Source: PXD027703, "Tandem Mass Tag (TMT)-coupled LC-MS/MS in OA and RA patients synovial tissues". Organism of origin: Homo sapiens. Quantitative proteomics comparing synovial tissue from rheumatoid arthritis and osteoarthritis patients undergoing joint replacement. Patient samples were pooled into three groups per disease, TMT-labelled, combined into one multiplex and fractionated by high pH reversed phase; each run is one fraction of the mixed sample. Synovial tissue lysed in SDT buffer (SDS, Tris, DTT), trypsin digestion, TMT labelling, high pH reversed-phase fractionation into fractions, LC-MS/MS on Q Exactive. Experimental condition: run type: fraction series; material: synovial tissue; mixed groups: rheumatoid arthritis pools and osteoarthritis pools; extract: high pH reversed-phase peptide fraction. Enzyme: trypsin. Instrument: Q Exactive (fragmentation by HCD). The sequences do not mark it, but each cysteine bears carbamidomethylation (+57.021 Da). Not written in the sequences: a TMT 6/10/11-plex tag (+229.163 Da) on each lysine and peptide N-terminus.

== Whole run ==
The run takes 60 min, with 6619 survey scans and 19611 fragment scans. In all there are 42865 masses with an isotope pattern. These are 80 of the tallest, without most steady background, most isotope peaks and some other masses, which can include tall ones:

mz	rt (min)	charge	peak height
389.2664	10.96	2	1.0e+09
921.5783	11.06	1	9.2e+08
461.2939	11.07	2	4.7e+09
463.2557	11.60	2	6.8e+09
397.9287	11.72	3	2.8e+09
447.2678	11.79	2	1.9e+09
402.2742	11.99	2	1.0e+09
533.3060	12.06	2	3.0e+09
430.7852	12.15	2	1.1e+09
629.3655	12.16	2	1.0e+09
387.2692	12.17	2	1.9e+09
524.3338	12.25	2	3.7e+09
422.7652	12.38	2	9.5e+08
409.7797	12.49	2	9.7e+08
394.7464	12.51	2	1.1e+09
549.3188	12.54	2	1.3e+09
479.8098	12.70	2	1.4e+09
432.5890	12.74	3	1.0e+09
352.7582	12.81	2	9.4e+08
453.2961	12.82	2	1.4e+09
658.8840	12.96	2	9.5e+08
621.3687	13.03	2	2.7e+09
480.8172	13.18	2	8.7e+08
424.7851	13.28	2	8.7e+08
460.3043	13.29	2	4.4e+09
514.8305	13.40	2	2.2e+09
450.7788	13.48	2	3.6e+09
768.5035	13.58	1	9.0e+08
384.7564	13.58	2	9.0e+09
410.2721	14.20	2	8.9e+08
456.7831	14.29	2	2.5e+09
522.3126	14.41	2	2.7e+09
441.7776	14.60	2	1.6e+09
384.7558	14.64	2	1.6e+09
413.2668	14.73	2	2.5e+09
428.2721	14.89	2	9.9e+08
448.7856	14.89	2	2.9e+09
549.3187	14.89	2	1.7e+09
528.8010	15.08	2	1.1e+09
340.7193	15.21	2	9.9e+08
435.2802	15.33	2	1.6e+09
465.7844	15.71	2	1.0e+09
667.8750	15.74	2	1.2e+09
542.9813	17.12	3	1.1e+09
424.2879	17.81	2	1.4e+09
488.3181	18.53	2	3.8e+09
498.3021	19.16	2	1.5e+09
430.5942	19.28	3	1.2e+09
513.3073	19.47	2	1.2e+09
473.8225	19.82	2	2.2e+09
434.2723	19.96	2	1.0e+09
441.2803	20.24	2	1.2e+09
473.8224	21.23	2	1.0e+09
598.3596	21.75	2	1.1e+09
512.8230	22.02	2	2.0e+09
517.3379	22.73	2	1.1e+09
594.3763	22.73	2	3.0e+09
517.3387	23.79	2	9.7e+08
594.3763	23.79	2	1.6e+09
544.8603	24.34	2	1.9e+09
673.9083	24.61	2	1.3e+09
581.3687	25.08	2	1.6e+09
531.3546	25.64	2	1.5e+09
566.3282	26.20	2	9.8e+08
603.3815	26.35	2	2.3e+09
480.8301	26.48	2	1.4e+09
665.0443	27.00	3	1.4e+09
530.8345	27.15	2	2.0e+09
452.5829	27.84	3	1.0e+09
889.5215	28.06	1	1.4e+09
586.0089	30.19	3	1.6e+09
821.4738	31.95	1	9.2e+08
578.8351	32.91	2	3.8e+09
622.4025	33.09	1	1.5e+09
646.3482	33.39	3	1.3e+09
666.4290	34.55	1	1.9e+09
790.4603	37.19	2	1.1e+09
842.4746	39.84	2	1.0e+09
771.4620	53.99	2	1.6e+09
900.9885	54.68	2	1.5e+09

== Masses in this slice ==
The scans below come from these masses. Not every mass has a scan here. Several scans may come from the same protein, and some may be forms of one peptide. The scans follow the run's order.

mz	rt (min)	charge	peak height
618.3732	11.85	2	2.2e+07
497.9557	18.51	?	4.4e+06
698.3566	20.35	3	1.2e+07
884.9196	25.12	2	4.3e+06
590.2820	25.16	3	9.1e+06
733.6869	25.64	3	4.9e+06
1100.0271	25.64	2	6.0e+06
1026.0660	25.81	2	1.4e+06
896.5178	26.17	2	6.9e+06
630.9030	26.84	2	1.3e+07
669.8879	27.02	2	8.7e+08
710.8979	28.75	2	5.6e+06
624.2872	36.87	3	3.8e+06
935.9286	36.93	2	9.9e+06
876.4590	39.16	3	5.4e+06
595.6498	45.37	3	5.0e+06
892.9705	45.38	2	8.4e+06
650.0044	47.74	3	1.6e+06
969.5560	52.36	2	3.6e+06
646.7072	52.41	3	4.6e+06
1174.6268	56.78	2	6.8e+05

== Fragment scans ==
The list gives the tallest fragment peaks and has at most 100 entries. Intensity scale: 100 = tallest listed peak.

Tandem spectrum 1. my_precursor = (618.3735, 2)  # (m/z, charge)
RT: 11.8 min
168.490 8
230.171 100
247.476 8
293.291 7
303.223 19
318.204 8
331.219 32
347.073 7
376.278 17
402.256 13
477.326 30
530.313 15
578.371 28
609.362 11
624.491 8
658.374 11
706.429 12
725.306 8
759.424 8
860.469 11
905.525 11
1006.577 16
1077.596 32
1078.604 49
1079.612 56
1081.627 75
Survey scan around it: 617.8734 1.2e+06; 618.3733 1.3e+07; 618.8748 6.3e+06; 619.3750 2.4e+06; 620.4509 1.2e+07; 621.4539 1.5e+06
Fragment ions: 230.17 -> tag ion, 303.22 -> a1, 331.22 -> b1, 376.28 -> y1, 402.26 -> b2, 477.33 -> y2, 530.31 -> b3, 578.37 -> y3, 609.36 -> prec-H2O^2+, 658.37 -> b4, 706.43 -> y4, 759.42 -> b5, 860.47 -> b6, 905.53 -> y6
Ranked matches: {"TAQQTTK": 0.99}
Protein: Fibronectin (FN1, P02751)

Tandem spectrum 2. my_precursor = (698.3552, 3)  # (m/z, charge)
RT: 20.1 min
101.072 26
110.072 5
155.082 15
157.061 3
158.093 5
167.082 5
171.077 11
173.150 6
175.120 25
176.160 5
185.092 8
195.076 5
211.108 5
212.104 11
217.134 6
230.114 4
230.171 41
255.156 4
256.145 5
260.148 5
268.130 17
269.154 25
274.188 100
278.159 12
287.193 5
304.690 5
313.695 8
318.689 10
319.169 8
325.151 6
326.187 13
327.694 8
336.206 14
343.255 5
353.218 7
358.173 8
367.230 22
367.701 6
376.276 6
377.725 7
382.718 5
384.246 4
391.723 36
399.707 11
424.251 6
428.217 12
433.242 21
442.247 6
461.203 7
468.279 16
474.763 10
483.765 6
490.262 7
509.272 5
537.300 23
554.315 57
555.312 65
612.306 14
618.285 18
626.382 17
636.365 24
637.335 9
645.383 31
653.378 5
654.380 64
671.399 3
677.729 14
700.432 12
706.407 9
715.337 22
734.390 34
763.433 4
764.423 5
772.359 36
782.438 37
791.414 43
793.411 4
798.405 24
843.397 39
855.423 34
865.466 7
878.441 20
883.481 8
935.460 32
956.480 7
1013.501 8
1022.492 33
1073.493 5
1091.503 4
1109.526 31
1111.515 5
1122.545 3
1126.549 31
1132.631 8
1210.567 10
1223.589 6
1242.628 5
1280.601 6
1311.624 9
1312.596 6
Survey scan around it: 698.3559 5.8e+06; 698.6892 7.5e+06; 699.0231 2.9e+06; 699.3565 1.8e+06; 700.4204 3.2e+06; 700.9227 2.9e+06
Fragment ions: 101.07 -> Imm-Q, 110.07 -> Imm-H, 155.08 -> int(GP), 158.09 -> y1-NH3, 175.12 -> y1, 212.10 -> int(QT-H2O), 230.11 -> int(QT), 230.17 -> tag ion, 269.15 -> b3-H2O^2+, 274.19 -> y2, 278.16 -> b3^2+, 318.69 -> b4-H2O^2+, 319.17 -> y5^2+, 327.69 -> b4^2+, 367.23 -> b1, 367.70 -> y6^2+, 382.72 -> b5-H2O^2+, 391.72 -> b5^2+, 433.24 -> b6-H2O^2+, 442.25 -> b6^2+, 461.20 -> int(PFTD), 468.28 -> b2, 483.77 -> b7-H2O^2+, 490.26 -> y4, 537.30 -> b3-H2O, 555.31 -> b3, 626.38 -> a4, 636.37 -> b4-H2O, 637.34 -> y5, 654.38 -> b4, 734.39 -> y6, 764.42 -> b5-H2O, 782.44 -> b5, 791.41 -> y7, 878.44 -> y8, 883.48 -> b6, 935.46 -> y9, 1022.49 -> y10, 1109.53 -> y11, 1210.57 -> y12, 1311.62 -> y13
Ranked matches: {"HTSVQTTSSGSGPFTDVR": 0.99}
Protein: Fibronectin (FN1, P02751)

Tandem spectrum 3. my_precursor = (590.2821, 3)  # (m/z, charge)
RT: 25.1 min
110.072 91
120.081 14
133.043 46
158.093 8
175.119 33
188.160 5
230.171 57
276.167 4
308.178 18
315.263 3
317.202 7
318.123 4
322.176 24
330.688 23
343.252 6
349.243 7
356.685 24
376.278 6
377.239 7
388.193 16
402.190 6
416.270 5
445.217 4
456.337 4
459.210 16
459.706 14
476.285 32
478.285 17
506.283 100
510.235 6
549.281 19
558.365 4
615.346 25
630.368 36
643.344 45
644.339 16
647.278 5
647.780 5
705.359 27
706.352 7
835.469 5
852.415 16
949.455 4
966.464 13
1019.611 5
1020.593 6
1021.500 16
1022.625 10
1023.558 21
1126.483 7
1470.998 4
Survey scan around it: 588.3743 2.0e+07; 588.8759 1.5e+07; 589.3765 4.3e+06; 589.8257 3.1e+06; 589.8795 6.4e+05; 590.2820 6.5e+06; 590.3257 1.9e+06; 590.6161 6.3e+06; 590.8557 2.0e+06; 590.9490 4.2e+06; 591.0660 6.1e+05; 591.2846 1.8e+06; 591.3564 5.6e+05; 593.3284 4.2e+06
Fragment ions: 110.07 -> Imm-H, 120.08 -> Imm-F, 133.04 -> Imm-C(cam), 158.09 -> y1-NH3, 175.12 -> y1, 230.17 -> tag ion, 276.17 -> y2, 322.18 -> b3^2+, 349.24 -> a1, 377.24 -> b1, 402.19 -> b4^2+, 459.21 -> b5^2+, 476.29 -> y4, 478.29 -> a2, 506.28 -> b2, 615.35 -> a3, 643.34 -> b3, 647.28 -> b8^2+, 647.78 -> b8^2+ isotope, 705.36 -> y6, 852.42 -> y7, 966.46 -> y8, 1126.48 -> y9
Ranked matches: {"FEHCNFNDVTTR": 0.99}
Protein: CD59 glycoprotein (CD59, P13987)

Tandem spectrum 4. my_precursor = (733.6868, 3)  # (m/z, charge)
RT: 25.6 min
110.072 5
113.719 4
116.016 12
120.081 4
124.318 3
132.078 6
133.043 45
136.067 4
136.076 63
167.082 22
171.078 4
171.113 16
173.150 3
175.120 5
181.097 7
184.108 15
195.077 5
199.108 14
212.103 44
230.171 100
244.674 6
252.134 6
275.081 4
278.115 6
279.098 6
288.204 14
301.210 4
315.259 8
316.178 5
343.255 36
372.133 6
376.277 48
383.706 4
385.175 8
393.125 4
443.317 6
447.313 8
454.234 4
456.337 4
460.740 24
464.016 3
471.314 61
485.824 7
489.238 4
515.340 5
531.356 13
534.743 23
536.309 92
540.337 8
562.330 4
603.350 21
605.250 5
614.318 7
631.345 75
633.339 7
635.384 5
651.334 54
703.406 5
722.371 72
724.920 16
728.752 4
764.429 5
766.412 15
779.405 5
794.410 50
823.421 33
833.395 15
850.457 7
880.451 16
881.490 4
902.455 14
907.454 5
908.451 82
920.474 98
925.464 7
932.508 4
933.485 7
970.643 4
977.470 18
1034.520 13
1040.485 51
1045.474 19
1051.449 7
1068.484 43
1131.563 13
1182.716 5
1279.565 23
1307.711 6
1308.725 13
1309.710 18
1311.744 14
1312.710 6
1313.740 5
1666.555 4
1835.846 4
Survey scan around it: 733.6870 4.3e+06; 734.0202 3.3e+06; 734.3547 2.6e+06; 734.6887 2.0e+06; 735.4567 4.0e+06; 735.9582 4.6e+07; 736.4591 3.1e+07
Fragment ions: 133.04 -> Imm-C(cam), 136.08 -> Imm-Y, 171.11 -> int(PT-CO), 181.10 -> int(PT-H2O), 184.11 -> int(PN-CO), 199.11 -> int(PT), 212.10 -> int(PN), 230.17 -> tag ion, 275.08 -> int(NC), 278.12 -> int(YN), 315.26 -> a1, 343.26 -> b1, 372.13 -> int(NCP), 376.28 -> y1, 385.18 -> int(PTAD), 443.32 -> a2, 460.74 -> y6^2+, 471.31 -> b2, 536.31 -> y2, 603.35 -> a3, 614.32 -> b3-NH3, 631.35 -> b3, 651.33 -> y3, 722.37 -> y4, 766.41 -> a4, 794.41 -> b4, 823.42 -> y5, 880.45 -> a5, 902.46 -> y6-H2O, 908.45 -> b5, 920.47 -> y6, 1034.52 -> y7, 1040.49 -> a6, 1051.45 -> b6-NH3, 1068.48 -> b6, 1131.56 -> y8
Ranked matches: {"LQCYNCPNPTADCK": 0.99}
Protein: CD59 glycoprotein (CD59, P13987)

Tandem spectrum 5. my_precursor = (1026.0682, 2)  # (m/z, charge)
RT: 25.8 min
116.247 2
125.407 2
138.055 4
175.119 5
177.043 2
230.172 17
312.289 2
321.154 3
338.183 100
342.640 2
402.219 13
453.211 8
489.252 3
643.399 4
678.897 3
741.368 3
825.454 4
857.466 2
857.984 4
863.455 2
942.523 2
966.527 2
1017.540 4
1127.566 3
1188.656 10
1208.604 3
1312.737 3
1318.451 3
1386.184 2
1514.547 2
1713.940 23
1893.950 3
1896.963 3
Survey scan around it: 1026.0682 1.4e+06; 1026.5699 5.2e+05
Fragment ions: 175.12 -> y1, 230.17 -> tag ion, 321.15 -> y2-NH3, 338.18 -> y2, 402.22 -> b2, 453.21 -> y3, 489.25 -> b3, 825.45 -> y13^2+, 857.47 -> b13^2+, 863.46 -> y7, 1017.54 -> prec-NH3^2+, 1188.66 -> b8, 1713.94 -> b13
Ranked matches: {"GDSPASSKPISIN[Deamidated]YR": 0.80, "something else": 0.20}
Protein: Fibronectin (FN1, P02751), if the peptide is right

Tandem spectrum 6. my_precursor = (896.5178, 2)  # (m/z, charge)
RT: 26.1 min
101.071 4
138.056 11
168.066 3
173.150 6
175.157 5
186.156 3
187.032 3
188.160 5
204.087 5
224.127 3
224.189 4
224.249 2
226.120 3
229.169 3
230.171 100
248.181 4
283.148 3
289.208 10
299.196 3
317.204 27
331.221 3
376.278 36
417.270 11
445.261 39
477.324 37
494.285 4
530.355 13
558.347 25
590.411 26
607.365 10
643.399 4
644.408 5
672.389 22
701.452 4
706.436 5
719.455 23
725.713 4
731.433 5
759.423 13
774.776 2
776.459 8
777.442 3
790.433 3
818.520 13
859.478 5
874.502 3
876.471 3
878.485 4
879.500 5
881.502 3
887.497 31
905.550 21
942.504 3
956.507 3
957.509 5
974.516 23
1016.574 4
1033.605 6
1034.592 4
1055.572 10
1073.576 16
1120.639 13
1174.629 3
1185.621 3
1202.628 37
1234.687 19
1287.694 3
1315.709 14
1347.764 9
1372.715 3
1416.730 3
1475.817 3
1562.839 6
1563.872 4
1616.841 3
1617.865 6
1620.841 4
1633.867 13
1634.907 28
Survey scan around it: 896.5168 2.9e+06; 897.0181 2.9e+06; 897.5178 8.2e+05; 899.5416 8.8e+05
Fragment ions: 101.07 -> Imm-Q, 230.17 -> tag ion, 289.21 -> a1, 317.20 -> b1, 376.28 -> y1, 417.27 -> a2, 445.26 -> b2, 477.32 -> y2, 530.36 -> a3, 558.35 -> b3, 590.41 -> y3, 672.39 -> b4, 701.45 -> y4-H2O, 719.46 -> y4, 759.42 -> b5, 818.52 -> y5, 887.50 -> prec-H2O^2+, 905.55 -> y6, 956.51 -> b7-H2O, 974.52 -> b7, 1016.57 -> y7-NH3, 1033.61 -> y7, 1055.57 -> b8-H2O, 1073.58 -> b8, 1120.64 -> y8, 1174.63 -> a9, 1202.63 -> b9, 1234.69 -> y9, 1315.71 -> b10, 1347.76 -> y10, 1416.73 -> b11, 1475.82 -> y11
Ranked matches: {"SQLNSQSVEITK": 0.99}
Protein: General vesicular transport factor p115 (USO1, O60763)

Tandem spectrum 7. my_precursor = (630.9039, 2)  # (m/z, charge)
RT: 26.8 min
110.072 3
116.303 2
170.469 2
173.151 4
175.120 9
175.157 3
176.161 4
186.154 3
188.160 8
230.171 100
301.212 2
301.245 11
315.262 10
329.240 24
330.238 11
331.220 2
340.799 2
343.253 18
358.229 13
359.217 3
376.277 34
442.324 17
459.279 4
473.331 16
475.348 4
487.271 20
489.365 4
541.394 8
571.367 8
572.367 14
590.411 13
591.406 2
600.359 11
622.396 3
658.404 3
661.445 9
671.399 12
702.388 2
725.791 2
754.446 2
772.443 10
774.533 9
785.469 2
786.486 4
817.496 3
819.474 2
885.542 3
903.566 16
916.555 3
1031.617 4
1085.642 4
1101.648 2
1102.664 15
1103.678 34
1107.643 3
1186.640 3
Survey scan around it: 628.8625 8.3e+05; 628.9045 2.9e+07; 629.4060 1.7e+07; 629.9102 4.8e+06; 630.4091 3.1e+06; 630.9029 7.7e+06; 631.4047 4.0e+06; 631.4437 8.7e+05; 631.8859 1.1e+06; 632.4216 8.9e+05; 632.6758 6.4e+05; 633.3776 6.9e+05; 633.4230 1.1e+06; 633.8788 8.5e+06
Fragment ions: 230.17 -> tag ion, 330.24 -> a1, 331.22 -> y4^2+, 358.23 -> b1, 376.28 -> y1, 459.28 -> a2, 487.27 -> b2, 489.37 -> y2, 572.37 -> a3, 590.41 -> y3, 600.36 -> b3, 622.40 -> prec-NH3^2+, 661.45 -> y4, 671.40 -> b4, 772.44 -> b5, 774.53 -> y5, 903.57 -> y6
Ranked matches: {"QELATLK": 0.99}
Protein: General vesicular transport factor p115 (USO1, O60763)

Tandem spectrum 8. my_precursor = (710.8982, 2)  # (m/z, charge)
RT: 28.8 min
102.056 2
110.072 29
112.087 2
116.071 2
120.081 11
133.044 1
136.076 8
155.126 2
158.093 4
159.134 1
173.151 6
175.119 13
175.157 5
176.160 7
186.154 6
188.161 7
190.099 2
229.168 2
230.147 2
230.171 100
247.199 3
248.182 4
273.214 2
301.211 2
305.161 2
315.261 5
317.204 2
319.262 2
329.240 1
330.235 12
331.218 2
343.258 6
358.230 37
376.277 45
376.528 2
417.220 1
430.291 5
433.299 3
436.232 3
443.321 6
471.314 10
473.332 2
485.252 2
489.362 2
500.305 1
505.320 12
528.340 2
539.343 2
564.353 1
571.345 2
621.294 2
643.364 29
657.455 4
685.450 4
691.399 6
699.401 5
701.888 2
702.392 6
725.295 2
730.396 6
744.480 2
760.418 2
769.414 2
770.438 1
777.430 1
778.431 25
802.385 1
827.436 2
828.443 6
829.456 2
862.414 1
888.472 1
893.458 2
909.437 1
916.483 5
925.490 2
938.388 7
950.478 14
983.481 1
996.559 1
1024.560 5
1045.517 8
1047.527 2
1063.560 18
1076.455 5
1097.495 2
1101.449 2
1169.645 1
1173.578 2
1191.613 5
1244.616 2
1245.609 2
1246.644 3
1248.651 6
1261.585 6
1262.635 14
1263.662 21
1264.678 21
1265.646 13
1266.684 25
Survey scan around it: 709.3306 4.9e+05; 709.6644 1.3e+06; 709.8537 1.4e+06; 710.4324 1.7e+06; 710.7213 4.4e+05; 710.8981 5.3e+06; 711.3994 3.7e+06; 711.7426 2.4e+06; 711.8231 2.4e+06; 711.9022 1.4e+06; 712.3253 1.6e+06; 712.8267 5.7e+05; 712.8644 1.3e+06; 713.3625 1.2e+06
Fragment ions: 102.06 -> Imm-E, 230.17 -> tag ion, 330.24 -> a1, 358.23 -> b1, 376.28 -> y1, 443.32 -> a2, 471.31 -> b2, 505.32 -> y2, 528.34 -> b3, 643.36 -> b4, 691.40 -> y3, 701.89 -> prec-H2O^2+, 730.40 -> b5, 760.42 -> y4-H2O, 778.43 -> y4, 893.46 -> y5, 916.48 -> b6, 950.48 -> y6, 1045.52 -> b7, 1063.56 -> y7
Ranked matches: {"QIGDSWEK": 0.99}
Protein: Fibronectin (FN1, P02751)

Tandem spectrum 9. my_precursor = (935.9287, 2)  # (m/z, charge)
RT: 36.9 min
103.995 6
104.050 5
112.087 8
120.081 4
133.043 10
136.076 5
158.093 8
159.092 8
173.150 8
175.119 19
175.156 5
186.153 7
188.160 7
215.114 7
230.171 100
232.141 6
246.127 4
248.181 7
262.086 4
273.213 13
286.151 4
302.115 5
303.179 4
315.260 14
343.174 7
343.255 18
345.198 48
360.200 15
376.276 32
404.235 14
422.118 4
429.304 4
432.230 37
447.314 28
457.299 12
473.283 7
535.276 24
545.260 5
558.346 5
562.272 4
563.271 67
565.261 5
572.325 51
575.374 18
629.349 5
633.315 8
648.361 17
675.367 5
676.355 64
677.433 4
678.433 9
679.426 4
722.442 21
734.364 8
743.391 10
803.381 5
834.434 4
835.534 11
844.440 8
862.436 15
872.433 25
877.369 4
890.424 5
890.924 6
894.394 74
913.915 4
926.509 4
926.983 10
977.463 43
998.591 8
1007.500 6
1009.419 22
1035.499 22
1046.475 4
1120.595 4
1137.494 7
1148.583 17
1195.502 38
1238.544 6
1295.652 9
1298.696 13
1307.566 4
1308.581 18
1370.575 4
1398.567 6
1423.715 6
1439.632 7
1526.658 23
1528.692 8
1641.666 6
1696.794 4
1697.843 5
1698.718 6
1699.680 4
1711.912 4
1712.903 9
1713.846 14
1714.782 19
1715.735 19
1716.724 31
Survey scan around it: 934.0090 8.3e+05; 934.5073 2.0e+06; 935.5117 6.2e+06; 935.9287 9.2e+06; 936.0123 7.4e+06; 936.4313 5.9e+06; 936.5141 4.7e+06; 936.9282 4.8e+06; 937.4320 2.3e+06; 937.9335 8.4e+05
Fragment ions: 112.09 -> Imm-R-NH3, 133.04 -> Imm-C(cam), 158.09 -> y1-NH3, 159.09 -> Imm-W, 175.12 -> y1, 215.11 -> y2-NH3, 230.17 -> tag ion, 232.14 -> y2, 262.09 -> int(CT), 286.15 -> y3-NH3, 302.12 -> int(WD), 303.18 -> y3, 343.17 -> y4-NH3, 345.20 -> b1, 360.20 -> y4, 404.24 -> a2, 422.12 -> int(CTC), 432.23 -> b2, 473.28 -> y5, 535.28 -> a3, 545.26 -> b3-H2O, 563.27 -> b3, 633.32 -> y6, 648.36 -> a4, 676.36 -> b4, 734.36 -> y7, 862.44 -> b5, 877.37 -> y8-NH3, 894.39 -> y8, 977.46 -> b6, 1009.42 -> y9, 1137.49 -> b7, 1195.50 -> y10, 1238.54 -> b8, 1308.58 -> y11, 1370.58 -> a9, 1398.57 -> b9, 1439.63 -> y12, 1526.66 -> y13
Ranked matches: {"DSMIWDCTCIGAGR": 0.99}
Protein: Fibronectin (FN1, P02751)
Likely interfering peptide: LNDGNEYLFQAK (2+), giving 376.28 -> y1, 447.31 -> y2, 457.30 -> b2, 572.33 -> b3, 575.37 -> y3, 629.35 -> b4, 722.44 -> y4, 743.39 -> b5, 872.43 -> b6, 998.59 -> y6, 1035.50 -> b7, 1148.58 -> b8, 1295.65 -> b9, 1298.70 -> y9, 1423.72 -> b10

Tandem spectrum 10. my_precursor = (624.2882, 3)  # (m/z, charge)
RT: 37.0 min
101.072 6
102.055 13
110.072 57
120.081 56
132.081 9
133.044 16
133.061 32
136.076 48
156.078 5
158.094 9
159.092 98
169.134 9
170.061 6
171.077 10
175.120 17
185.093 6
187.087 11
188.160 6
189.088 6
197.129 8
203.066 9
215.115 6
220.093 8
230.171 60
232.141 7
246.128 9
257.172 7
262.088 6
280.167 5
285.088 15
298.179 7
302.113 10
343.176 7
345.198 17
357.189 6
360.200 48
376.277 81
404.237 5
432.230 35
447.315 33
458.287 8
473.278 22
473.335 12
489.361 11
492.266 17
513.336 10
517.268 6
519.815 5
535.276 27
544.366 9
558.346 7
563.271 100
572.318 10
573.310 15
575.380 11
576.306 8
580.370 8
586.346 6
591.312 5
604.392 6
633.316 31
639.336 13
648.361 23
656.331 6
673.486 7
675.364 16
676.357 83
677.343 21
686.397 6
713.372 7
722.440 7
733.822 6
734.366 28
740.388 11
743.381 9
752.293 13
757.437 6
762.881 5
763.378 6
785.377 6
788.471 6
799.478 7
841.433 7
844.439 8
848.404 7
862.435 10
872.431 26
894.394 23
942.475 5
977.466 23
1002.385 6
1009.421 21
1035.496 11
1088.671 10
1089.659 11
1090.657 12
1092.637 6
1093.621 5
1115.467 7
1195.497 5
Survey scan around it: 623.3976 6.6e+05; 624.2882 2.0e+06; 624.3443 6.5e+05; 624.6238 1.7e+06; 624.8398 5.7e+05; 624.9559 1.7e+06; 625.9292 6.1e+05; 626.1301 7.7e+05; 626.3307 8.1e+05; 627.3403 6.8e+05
Same neutral mass as scan 9, in a different charge state and at about the same time. Shared peaks include scan 9's y1, y2, y4, y6, y7, y8, y9 and y10.
Fragment ions: 133.04 -> Imm-C(cam), 158.09 -> y1-NH3, 159.09 -> Imm-W, 175.12 -> y1, 215.12 -> y2-NH3, 230.17 -> tag ion, 232.14 -> y2, 343.18 -> y4-NH3, 345.20 -> b1, 360.20 -> y4, 404.24 -> a2, 432.23 -> b2, 535.28 -> a3, 563.27 -> b3, 633.32 -> y6, 648.36 -> a4, 676.36 -> b4, 734.37 -> y7, 862.44 -> b5, 894.39 -> y8, 977.47 -> b6, 1009.42 -> y9, 1195.50 -> y10
Ranked matches: {"DSMIWDCTCIGAGR": 0.99}
Protein: Fibronectin (FN1, P02751)

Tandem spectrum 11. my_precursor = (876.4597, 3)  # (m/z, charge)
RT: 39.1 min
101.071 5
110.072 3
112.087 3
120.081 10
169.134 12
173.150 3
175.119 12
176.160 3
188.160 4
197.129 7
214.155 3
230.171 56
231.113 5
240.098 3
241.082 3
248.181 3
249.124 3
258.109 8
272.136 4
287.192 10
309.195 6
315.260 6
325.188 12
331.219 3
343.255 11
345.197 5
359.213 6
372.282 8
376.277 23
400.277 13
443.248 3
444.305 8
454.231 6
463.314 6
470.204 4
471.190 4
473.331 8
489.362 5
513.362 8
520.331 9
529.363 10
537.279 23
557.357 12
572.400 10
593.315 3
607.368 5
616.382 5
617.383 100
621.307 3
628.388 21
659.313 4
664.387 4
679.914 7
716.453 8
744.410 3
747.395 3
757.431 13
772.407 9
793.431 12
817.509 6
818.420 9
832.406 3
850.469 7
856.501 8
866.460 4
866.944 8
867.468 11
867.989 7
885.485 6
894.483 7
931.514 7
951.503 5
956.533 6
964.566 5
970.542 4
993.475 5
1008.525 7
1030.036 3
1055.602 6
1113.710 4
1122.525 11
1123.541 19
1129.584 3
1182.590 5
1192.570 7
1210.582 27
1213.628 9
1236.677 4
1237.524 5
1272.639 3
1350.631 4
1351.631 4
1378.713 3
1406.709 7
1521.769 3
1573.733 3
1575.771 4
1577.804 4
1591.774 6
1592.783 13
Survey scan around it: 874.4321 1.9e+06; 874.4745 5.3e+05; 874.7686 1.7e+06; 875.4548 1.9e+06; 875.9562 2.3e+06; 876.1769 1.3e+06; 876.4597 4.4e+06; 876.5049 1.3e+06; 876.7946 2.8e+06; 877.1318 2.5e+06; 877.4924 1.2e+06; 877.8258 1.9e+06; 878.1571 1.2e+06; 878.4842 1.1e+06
Fragment ions: 101.07 -> Imm-Q, 120.08 -> Imm-F, 230.17 -> tag ion, 309.20 -> y4^2+, 315.26 -> a1, 325.19 -> int(PVQ), 343.26 -> b1, 376.28 -> y1, 444.31 -> b2, 454.23 -> int(PVQE), 463.31 -> y2, 520.33 -> y3, 607.37 -> b3, 617.38 -> y4, 664.39 -> b4, 716.45 -> y5, 744.41 -> y12-NH3^2+, 793.43 -> b5, 817.51 -> y6, 894.48 -> b6, 951.50 -> b7, 964.57 -> y7, 1008.53 -> b8, 1123.54 -> b9, 1182.59 -> a10, 1192.57 -> b10-H2O, 1210.58 -> b10, 1378.71 -> a12, 1406.71 -> b12
Ranked matches: {"ITYGETGGN[Deamidated]SPVQEFTVPGSK": 0.99}
Protein: Fibronectin (FN1, P02751)

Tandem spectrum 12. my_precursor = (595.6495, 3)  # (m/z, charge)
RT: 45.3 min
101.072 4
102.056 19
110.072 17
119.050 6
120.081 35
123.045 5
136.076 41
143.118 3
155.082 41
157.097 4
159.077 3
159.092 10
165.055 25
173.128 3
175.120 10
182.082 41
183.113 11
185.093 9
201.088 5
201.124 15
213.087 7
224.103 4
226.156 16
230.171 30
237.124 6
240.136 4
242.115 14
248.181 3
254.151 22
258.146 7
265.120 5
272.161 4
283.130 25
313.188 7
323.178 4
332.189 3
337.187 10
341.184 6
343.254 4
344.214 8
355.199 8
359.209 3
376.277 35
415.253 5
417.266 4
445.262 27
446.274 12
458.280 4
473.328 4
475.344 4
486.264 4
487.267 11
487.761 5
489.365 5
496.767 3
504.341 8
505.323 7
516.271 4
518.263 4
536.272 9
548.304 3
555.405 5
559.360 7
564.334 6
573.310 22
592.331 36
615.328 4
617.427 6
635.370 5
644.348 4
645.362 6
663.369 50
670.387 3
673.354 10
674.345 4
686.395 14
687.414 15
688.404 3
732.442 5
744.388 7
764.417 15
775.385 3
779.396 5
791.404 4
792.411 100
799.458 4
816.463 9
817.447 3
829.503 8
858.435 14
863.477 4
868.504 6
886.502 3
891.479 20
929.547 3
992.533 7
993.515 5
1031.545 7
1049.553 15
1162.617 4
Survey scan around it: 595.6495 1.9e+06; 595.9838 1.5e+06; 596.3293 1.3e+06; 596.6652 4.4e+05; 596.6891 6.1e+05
Fragment ions: 102.06 -> Imm-E, 120.08 -> Imm-F, 136.08 -> Imm-Y, 155.08 -> int(PG), 157.10 -> int(GV), 159.08 -> int(TG), 173.13 -> int(VT-CO), 182.08 -> y1, 183.11 -> int(VT-H2O), 185.09 -> int(SP), 201.09 -> int(AE), 201.12 -> int(VT), 224.10 -> int(SPG-H2O), 230.17 -> tag ion, 240.14 -> int(VTG-H2O), 242.12 -> int(SPG), 254.15 -> int(PGV), 258.15 -> int(VTG), 265.12 -> y2-H2O, 272.16 -> int(TGL), 283.13 -> y2, 341.18 -> int(SPGV), 344.21 -> b1, 355.20 -> int(GLSP), 417.27 -> a2, 445.26 -> b2, 518.26 -> y5-H2O, 536.27 -> y5, 564.33 -> a3, 592.33 -> b3, 635.37 -> a4, 645.36 -> b4-H2O, 663.37 -> b4, 764.42 -> a5, 775.39 -> b5-NH3, 792.41 -> b5, 891.48 -> b6, 992.53 -> b7, 1031.55 -> b8-H2O, 1049.55 -> b8
Ranked matches: {"NTFAEVTGLSPGVTY": 0.99}
Protein: Fibronectin (FN1, P02751)

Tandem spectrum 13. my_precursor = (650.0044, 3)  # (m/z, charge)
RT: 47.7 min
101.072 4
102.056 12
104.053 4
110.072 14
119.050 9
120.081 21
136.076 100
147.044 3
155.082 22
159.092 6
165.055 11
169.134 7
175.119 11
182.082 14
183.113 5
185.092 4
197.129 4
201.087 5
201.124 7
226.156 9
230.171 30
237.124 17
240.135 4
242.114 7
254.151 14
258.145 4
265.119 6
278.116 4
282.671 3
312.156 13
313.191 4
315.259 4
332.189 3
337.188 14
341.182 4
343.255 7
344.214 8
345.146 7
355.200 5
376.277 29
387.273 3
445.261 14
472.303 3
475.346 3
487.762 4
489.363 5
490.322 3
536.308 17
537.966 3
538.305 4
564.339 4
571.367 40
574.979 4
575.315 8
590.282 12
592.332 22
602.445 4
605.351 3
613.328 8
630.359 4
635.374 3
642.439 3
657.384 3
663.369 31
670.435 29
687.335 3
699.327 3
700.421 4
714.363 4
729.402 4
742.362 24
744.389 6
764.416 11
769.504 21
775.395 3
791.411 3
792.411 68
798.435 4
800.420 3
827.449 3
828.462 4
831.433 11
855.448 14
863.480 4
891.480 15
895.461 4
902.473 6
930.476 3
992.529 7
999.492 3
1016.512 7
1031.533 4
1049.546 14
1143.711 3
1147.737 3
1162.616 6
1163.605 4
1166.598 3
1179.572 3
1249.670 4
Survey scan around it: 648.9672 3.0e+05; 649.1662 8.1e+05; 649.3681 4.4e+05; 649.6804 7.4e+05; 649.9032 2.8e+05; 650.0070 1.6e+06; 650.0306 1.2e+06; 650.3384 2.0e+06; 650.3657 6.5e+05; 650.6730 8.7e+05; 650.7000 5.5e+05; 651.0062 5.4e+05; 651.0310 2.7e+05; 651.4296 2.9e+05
Against scan 12, the neutral mass is about 163.06 Da heavier. Shared peaks include scan 12's b2, b3, b4, b5, b6, b7, b8 and y1.
Fragment ions: 102.06 -> Imm-E, 120.08 -> Imm-F, 136.08 -> Imm-Y, 182.08 -> y1, 230.17 -> tag ion, 240.14 -> int(VTG-H2O), 242.11 -> int(SPG), 254.15 -> int(PGV), 258.15 -> int(VTG), 341.18 -> int(SPGV), 344.21 -> b1, 345.15 -> y2, 355.20 -> int(GLSP), 445.26 -> b2, 564.34 -> a3, 592.33 -> b3, 635.37 -> a4, 663.37 -> b4, 764.42 -> a5, 792.41 -> b5, 863.48 -> a6, 891.48 -> b6, 992.53 -> b7, 1031.53 -> b8-H2O, 1049.55 -> b8, 1249.67 -> b10
Ranked matches: {"NTFAEVTGLSPGVTYY": 0.99}
Protein: Fibronectin (FN1, P02751)

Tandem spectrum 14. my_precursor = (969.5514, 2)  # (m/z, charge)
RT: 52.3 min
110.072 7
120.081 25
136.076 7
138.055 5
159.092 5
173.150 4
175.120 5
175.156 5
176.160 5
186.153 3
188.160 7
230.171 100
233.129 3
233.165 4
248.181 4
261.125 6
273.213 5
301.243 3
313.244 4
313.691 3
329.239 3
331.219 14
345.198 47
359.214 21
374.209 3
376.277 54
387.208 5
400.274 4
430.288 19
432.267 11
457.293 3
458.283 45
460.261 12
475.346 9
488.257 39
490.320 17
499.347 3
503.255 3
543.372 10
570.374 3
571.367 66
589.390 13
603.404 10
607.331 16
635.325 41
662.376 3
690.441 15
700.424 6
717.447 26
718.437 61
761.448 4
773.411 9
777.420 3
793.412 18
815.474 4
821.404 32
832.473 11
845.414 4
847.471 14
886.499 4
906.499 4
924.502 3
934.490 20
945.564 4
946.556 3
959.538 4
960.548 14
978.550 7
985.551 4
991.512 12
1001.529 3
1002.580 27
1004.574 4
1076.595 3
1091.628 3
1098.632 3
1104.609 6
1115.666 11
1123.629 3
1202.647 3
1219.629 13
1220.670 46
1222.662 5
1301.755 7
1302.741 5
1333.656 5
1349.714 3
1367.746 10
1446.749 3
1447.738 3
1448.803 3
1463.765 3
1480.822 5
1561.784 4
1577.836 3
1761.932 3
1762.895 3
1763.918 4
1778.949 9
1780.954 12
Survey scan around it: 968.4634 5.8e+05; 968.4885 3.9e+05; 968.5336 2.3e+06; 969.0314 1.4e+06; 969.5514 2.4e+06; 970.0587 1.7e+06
Fragment ions: 120.08 -> Imm-F, 136.08 -> Imm-Y, 230.17 -> tag ion, 233.13 -> int(PY-CO), 261.13 -> int(PY), 345.20 -> b1, 374.21 -> int(PYI), 376.28 -> y1, 430.29 -> a2, 458.28 -> b2, 475.35 -> y2, 503.26 -> int(PYIE), 543.37 -> a3, 571.37 -> b3, 589.39 -> y3, 690.44 -> a4, 700.42 -> b4-H2O, 718.44 -> b4, 847.47 -> y5, 960.55 -> y6, 978.55 -> b6, 1091.63 -> b7, 1123.63 -> y7, 1220.67 -> b8, 1349.71 -> b9, 1367.75 -> y9, 1446.75 -> b10-NH3, 1463.77 -> b10, 1480.82 -> y10
Ranked matches: {"DILFPYIEENVK": 0.99}
Protein: Enolase-phosphatase E1 (ENOPH1, Q9UHY7)
Likely interfering peptide: EEFWLGLDNLNK (2+), giving 488.26 -> b2, 490.32 -> y2, 603.40 -> y3, 635.33 -> b3, 717.45 -> y4, 821.40 -> b4, 832.47 -> y5, 934.49 -> b5, 945.56 -> y6, 991.51 -> b6, 1002.58 -> y7, 1115.67 -> y8, 1219.63 -> b8, 1333.66 -> b9

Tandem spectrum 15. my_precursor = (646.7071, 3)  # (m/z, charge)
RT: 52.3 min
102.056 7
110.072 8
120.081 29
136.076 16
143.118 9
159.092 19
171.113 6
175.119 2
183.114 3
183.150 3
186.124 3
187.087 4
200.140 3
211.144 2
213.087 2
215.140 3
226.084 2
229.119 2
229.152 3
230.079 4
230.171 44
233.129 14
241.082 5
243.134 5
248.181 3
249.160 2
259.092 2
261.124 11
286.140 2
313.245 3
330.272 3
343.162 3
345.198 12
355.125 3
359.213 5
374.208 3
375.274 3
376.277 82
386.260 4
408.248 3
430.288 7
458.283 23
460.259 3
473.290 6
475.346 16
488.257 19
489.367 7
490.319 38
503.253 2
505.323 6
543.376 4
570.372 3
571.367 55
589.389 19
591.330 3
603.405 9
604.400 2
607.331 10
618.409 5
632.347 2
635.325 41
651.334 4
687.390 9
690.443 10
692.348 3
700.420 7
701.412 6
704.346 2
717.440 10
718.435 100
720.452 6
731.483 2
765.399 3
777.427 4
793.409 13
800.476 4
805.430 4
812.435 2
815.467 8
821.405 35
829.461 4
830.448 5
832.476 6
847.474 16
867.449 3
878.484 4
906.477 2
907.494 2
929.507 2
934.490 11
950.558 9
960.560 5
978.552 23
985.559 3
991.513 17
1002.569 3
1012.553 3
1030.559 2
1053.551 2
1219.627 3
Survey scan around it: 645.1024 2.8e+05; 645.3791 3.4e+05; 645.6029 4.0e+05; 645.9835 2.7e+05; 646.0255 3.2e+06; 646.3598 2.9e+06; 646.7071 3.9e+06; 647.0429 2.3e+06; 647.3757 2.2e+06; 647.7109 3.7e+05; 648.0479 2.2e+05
Same neutral mass as scan 14, at another charge and at about the same time. Shared peaks include scan 14's b3, b4, b6, y1, y2, y3, y5 and y6.
Fragment ions: 102.06 -> Imm-E, 120.08 -> Imm-F, 136.08 -> Imm-Y, 215.14 -> int(IE-CO), 230.17 -> tag ion, 233.13 -> int(PY-CO), 241.08 -> int(EE-H2O), 243.13 -> int(IE), 259.09 -> int(EE), 261.12 -> int(PY), 343.16 -> int(ENV), 345.20 -> b1, 374.21 -> int(PYI), 376.28 -> y1, 430.29 -> a2, 458.28 -> b2, 475.35 -> y2, 503.25 -> int(PYIE), 543.38 -> a3, 571.37 -> b3, 589.39 -> y3, 690.44 -> a4, 700.42 -> b4-H2O, 718.44 -> b4, 829.46 -> y5-H2O, 830.45 -> y5-NH3, 847.47 -> y5, 950.56 -> a6, 960.56 -> y6, 978.55 -> b6
Ranked matches: {"DILFPYIEENVK": 0.99}
Protein: Enolase-phosphatase E1 (ENOPH1, Q9UHY7)
Likely interfering peptide: EEFWLGLDNLNK (3+), giving 488.26 -> b2, 490.32 -> y2, 603.41 -> y3, 635.33 -> b3, 821.41 -> b4, 832.48 -> y5, 934.49 -> b5, 991.51 -> b6, 1219.63 -> b8

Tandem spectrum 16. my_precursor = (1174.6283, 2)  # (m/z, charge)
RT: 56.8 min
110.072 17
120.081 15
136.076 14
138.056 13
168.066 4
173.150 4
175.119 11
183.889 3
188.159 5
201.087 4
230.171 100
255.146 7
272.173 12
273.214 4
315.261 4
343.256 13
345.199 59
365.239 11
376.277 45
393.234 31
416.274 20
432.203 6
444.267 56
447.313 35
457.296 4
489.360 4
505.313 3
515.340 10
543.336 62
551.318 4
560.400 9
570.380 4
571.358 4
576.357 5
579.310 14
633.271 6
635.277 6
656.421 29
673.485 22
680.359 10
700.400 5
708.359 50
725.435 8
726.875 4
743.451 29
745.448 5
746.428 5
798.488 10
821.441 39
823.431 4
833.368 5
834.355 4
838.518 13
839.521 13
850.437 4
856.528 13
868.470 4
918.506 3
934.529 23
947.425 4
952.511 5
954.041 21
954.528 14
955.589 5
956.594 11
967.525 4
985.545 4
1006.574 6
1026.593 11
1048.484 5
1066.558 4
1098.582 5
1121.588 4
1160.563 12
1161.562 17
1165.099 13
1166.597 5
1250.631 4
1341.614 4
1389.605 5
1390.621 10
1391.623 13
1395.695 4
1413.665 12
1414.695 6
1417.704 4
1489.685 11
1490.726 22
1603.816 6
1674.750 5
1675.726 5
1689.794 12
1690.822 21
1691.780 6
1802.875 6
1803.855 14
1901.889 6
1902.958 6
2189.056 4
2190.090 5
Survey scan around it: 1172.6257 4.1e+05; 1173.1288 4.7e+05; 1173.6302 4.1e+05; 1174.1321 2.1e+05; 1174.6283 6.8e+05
Fragment ions: 136.08 -> Imm-Y, 230.17 -> tag ion, 365.24 -> a1, 376.28 -> y1, 393.23 -> b1, 447.31 -> y2, 551.32 -> a2, 560.40 -> y3, 579.31 -> b2, 673.49 -> y4, 680.36 -> a3, 708.36 -> b3, 821.44 -> b4, 934.53 -> b5, 1006.57 -> y7, 1121.59 -> y8, 1165.10 -> prec-H2O^2+, 1250.63 -> y9, 1395.70 -> y10-H2O, 1674.75 -> b11
Ranked matches: {"YWELIYEDSMDLIAK via the M+1 peak": 0.99}
Protein: Citrate synthase, mitochondrial (CS, O75390)

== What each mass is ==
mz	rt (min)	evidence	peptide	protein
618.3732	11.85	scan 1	TAQQTTK	FN1
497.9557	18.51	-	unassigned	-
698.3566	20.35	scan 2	HTSVQTTSSGSGPFTDVR	FN1
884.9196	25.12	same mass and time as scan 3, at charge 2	FEHCNFNDVTTR	CD59
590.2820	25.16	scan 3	FEHCNFNDVTTR	CD59
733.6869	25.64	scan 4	LQCYNCPNPTADCK	CD59
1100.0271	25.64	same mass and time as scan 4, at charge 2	LQCYNCPNPTADCK	CD59
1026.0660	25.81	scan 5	GDSPASSKPISIN[Deamidated]YR (uncertain)	FN1, if the peptide is right
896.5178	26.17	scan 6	SQLNSQSVEITK	USO1
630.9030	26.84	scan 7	QELATLK	USO1
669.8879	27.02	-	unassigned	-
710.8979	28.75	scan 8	QIGDSWEK	FN1
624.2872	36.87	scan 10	DSMIWDCTCIGAGR	FN1
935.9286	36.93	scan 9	DSMIWDCTCIGAGR	FN1
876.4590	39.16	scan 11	ITYGETGGN[Deamidated]SPVQEFTVPGSK	FN1
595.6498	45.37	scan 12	NTFAEVTGLSPGVTY	FN1
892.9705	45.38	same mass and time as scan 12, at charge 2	NTFAEVTGLSPGVTY	FN1
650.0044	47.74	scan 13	NTFAEVTGLSPGVTYY	FN1
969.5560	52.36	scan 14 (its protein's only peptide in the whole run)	DILFPYIEENVK	ENOPH1 (rests on one peptide)
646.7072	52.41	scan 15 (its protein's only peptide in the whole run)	DILFPYIEENVK	ENOPH1 (rests on one peptide)
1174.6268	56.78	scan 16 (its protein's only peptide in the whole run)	YWELIYEDSMDLIAK via the M+1 peak	CS (rests on one peptide)

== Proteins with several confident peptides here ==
- Scans 1, 2, 8, 9, 10, 11, 12 and 13: 7 peptides of Fibronectin (FN1, P02751). These scans cover residues 117-130, 273-290, 571-578, 959-974, 990-996 and 1571-1591 of its 2477 residues. Scan 5 may belong here too.
- Scans 3 and 4: 2 peptides of CD59 glycoprotein (CD59, P13987). These scans cover residues 26-39 and 67-78 of its 128 residues.
- Scans 6 and 7: 2 peptides of General vesicular transport factor p115 (USO1, O60763). These scans cover residues 792-810 of its 962 residues.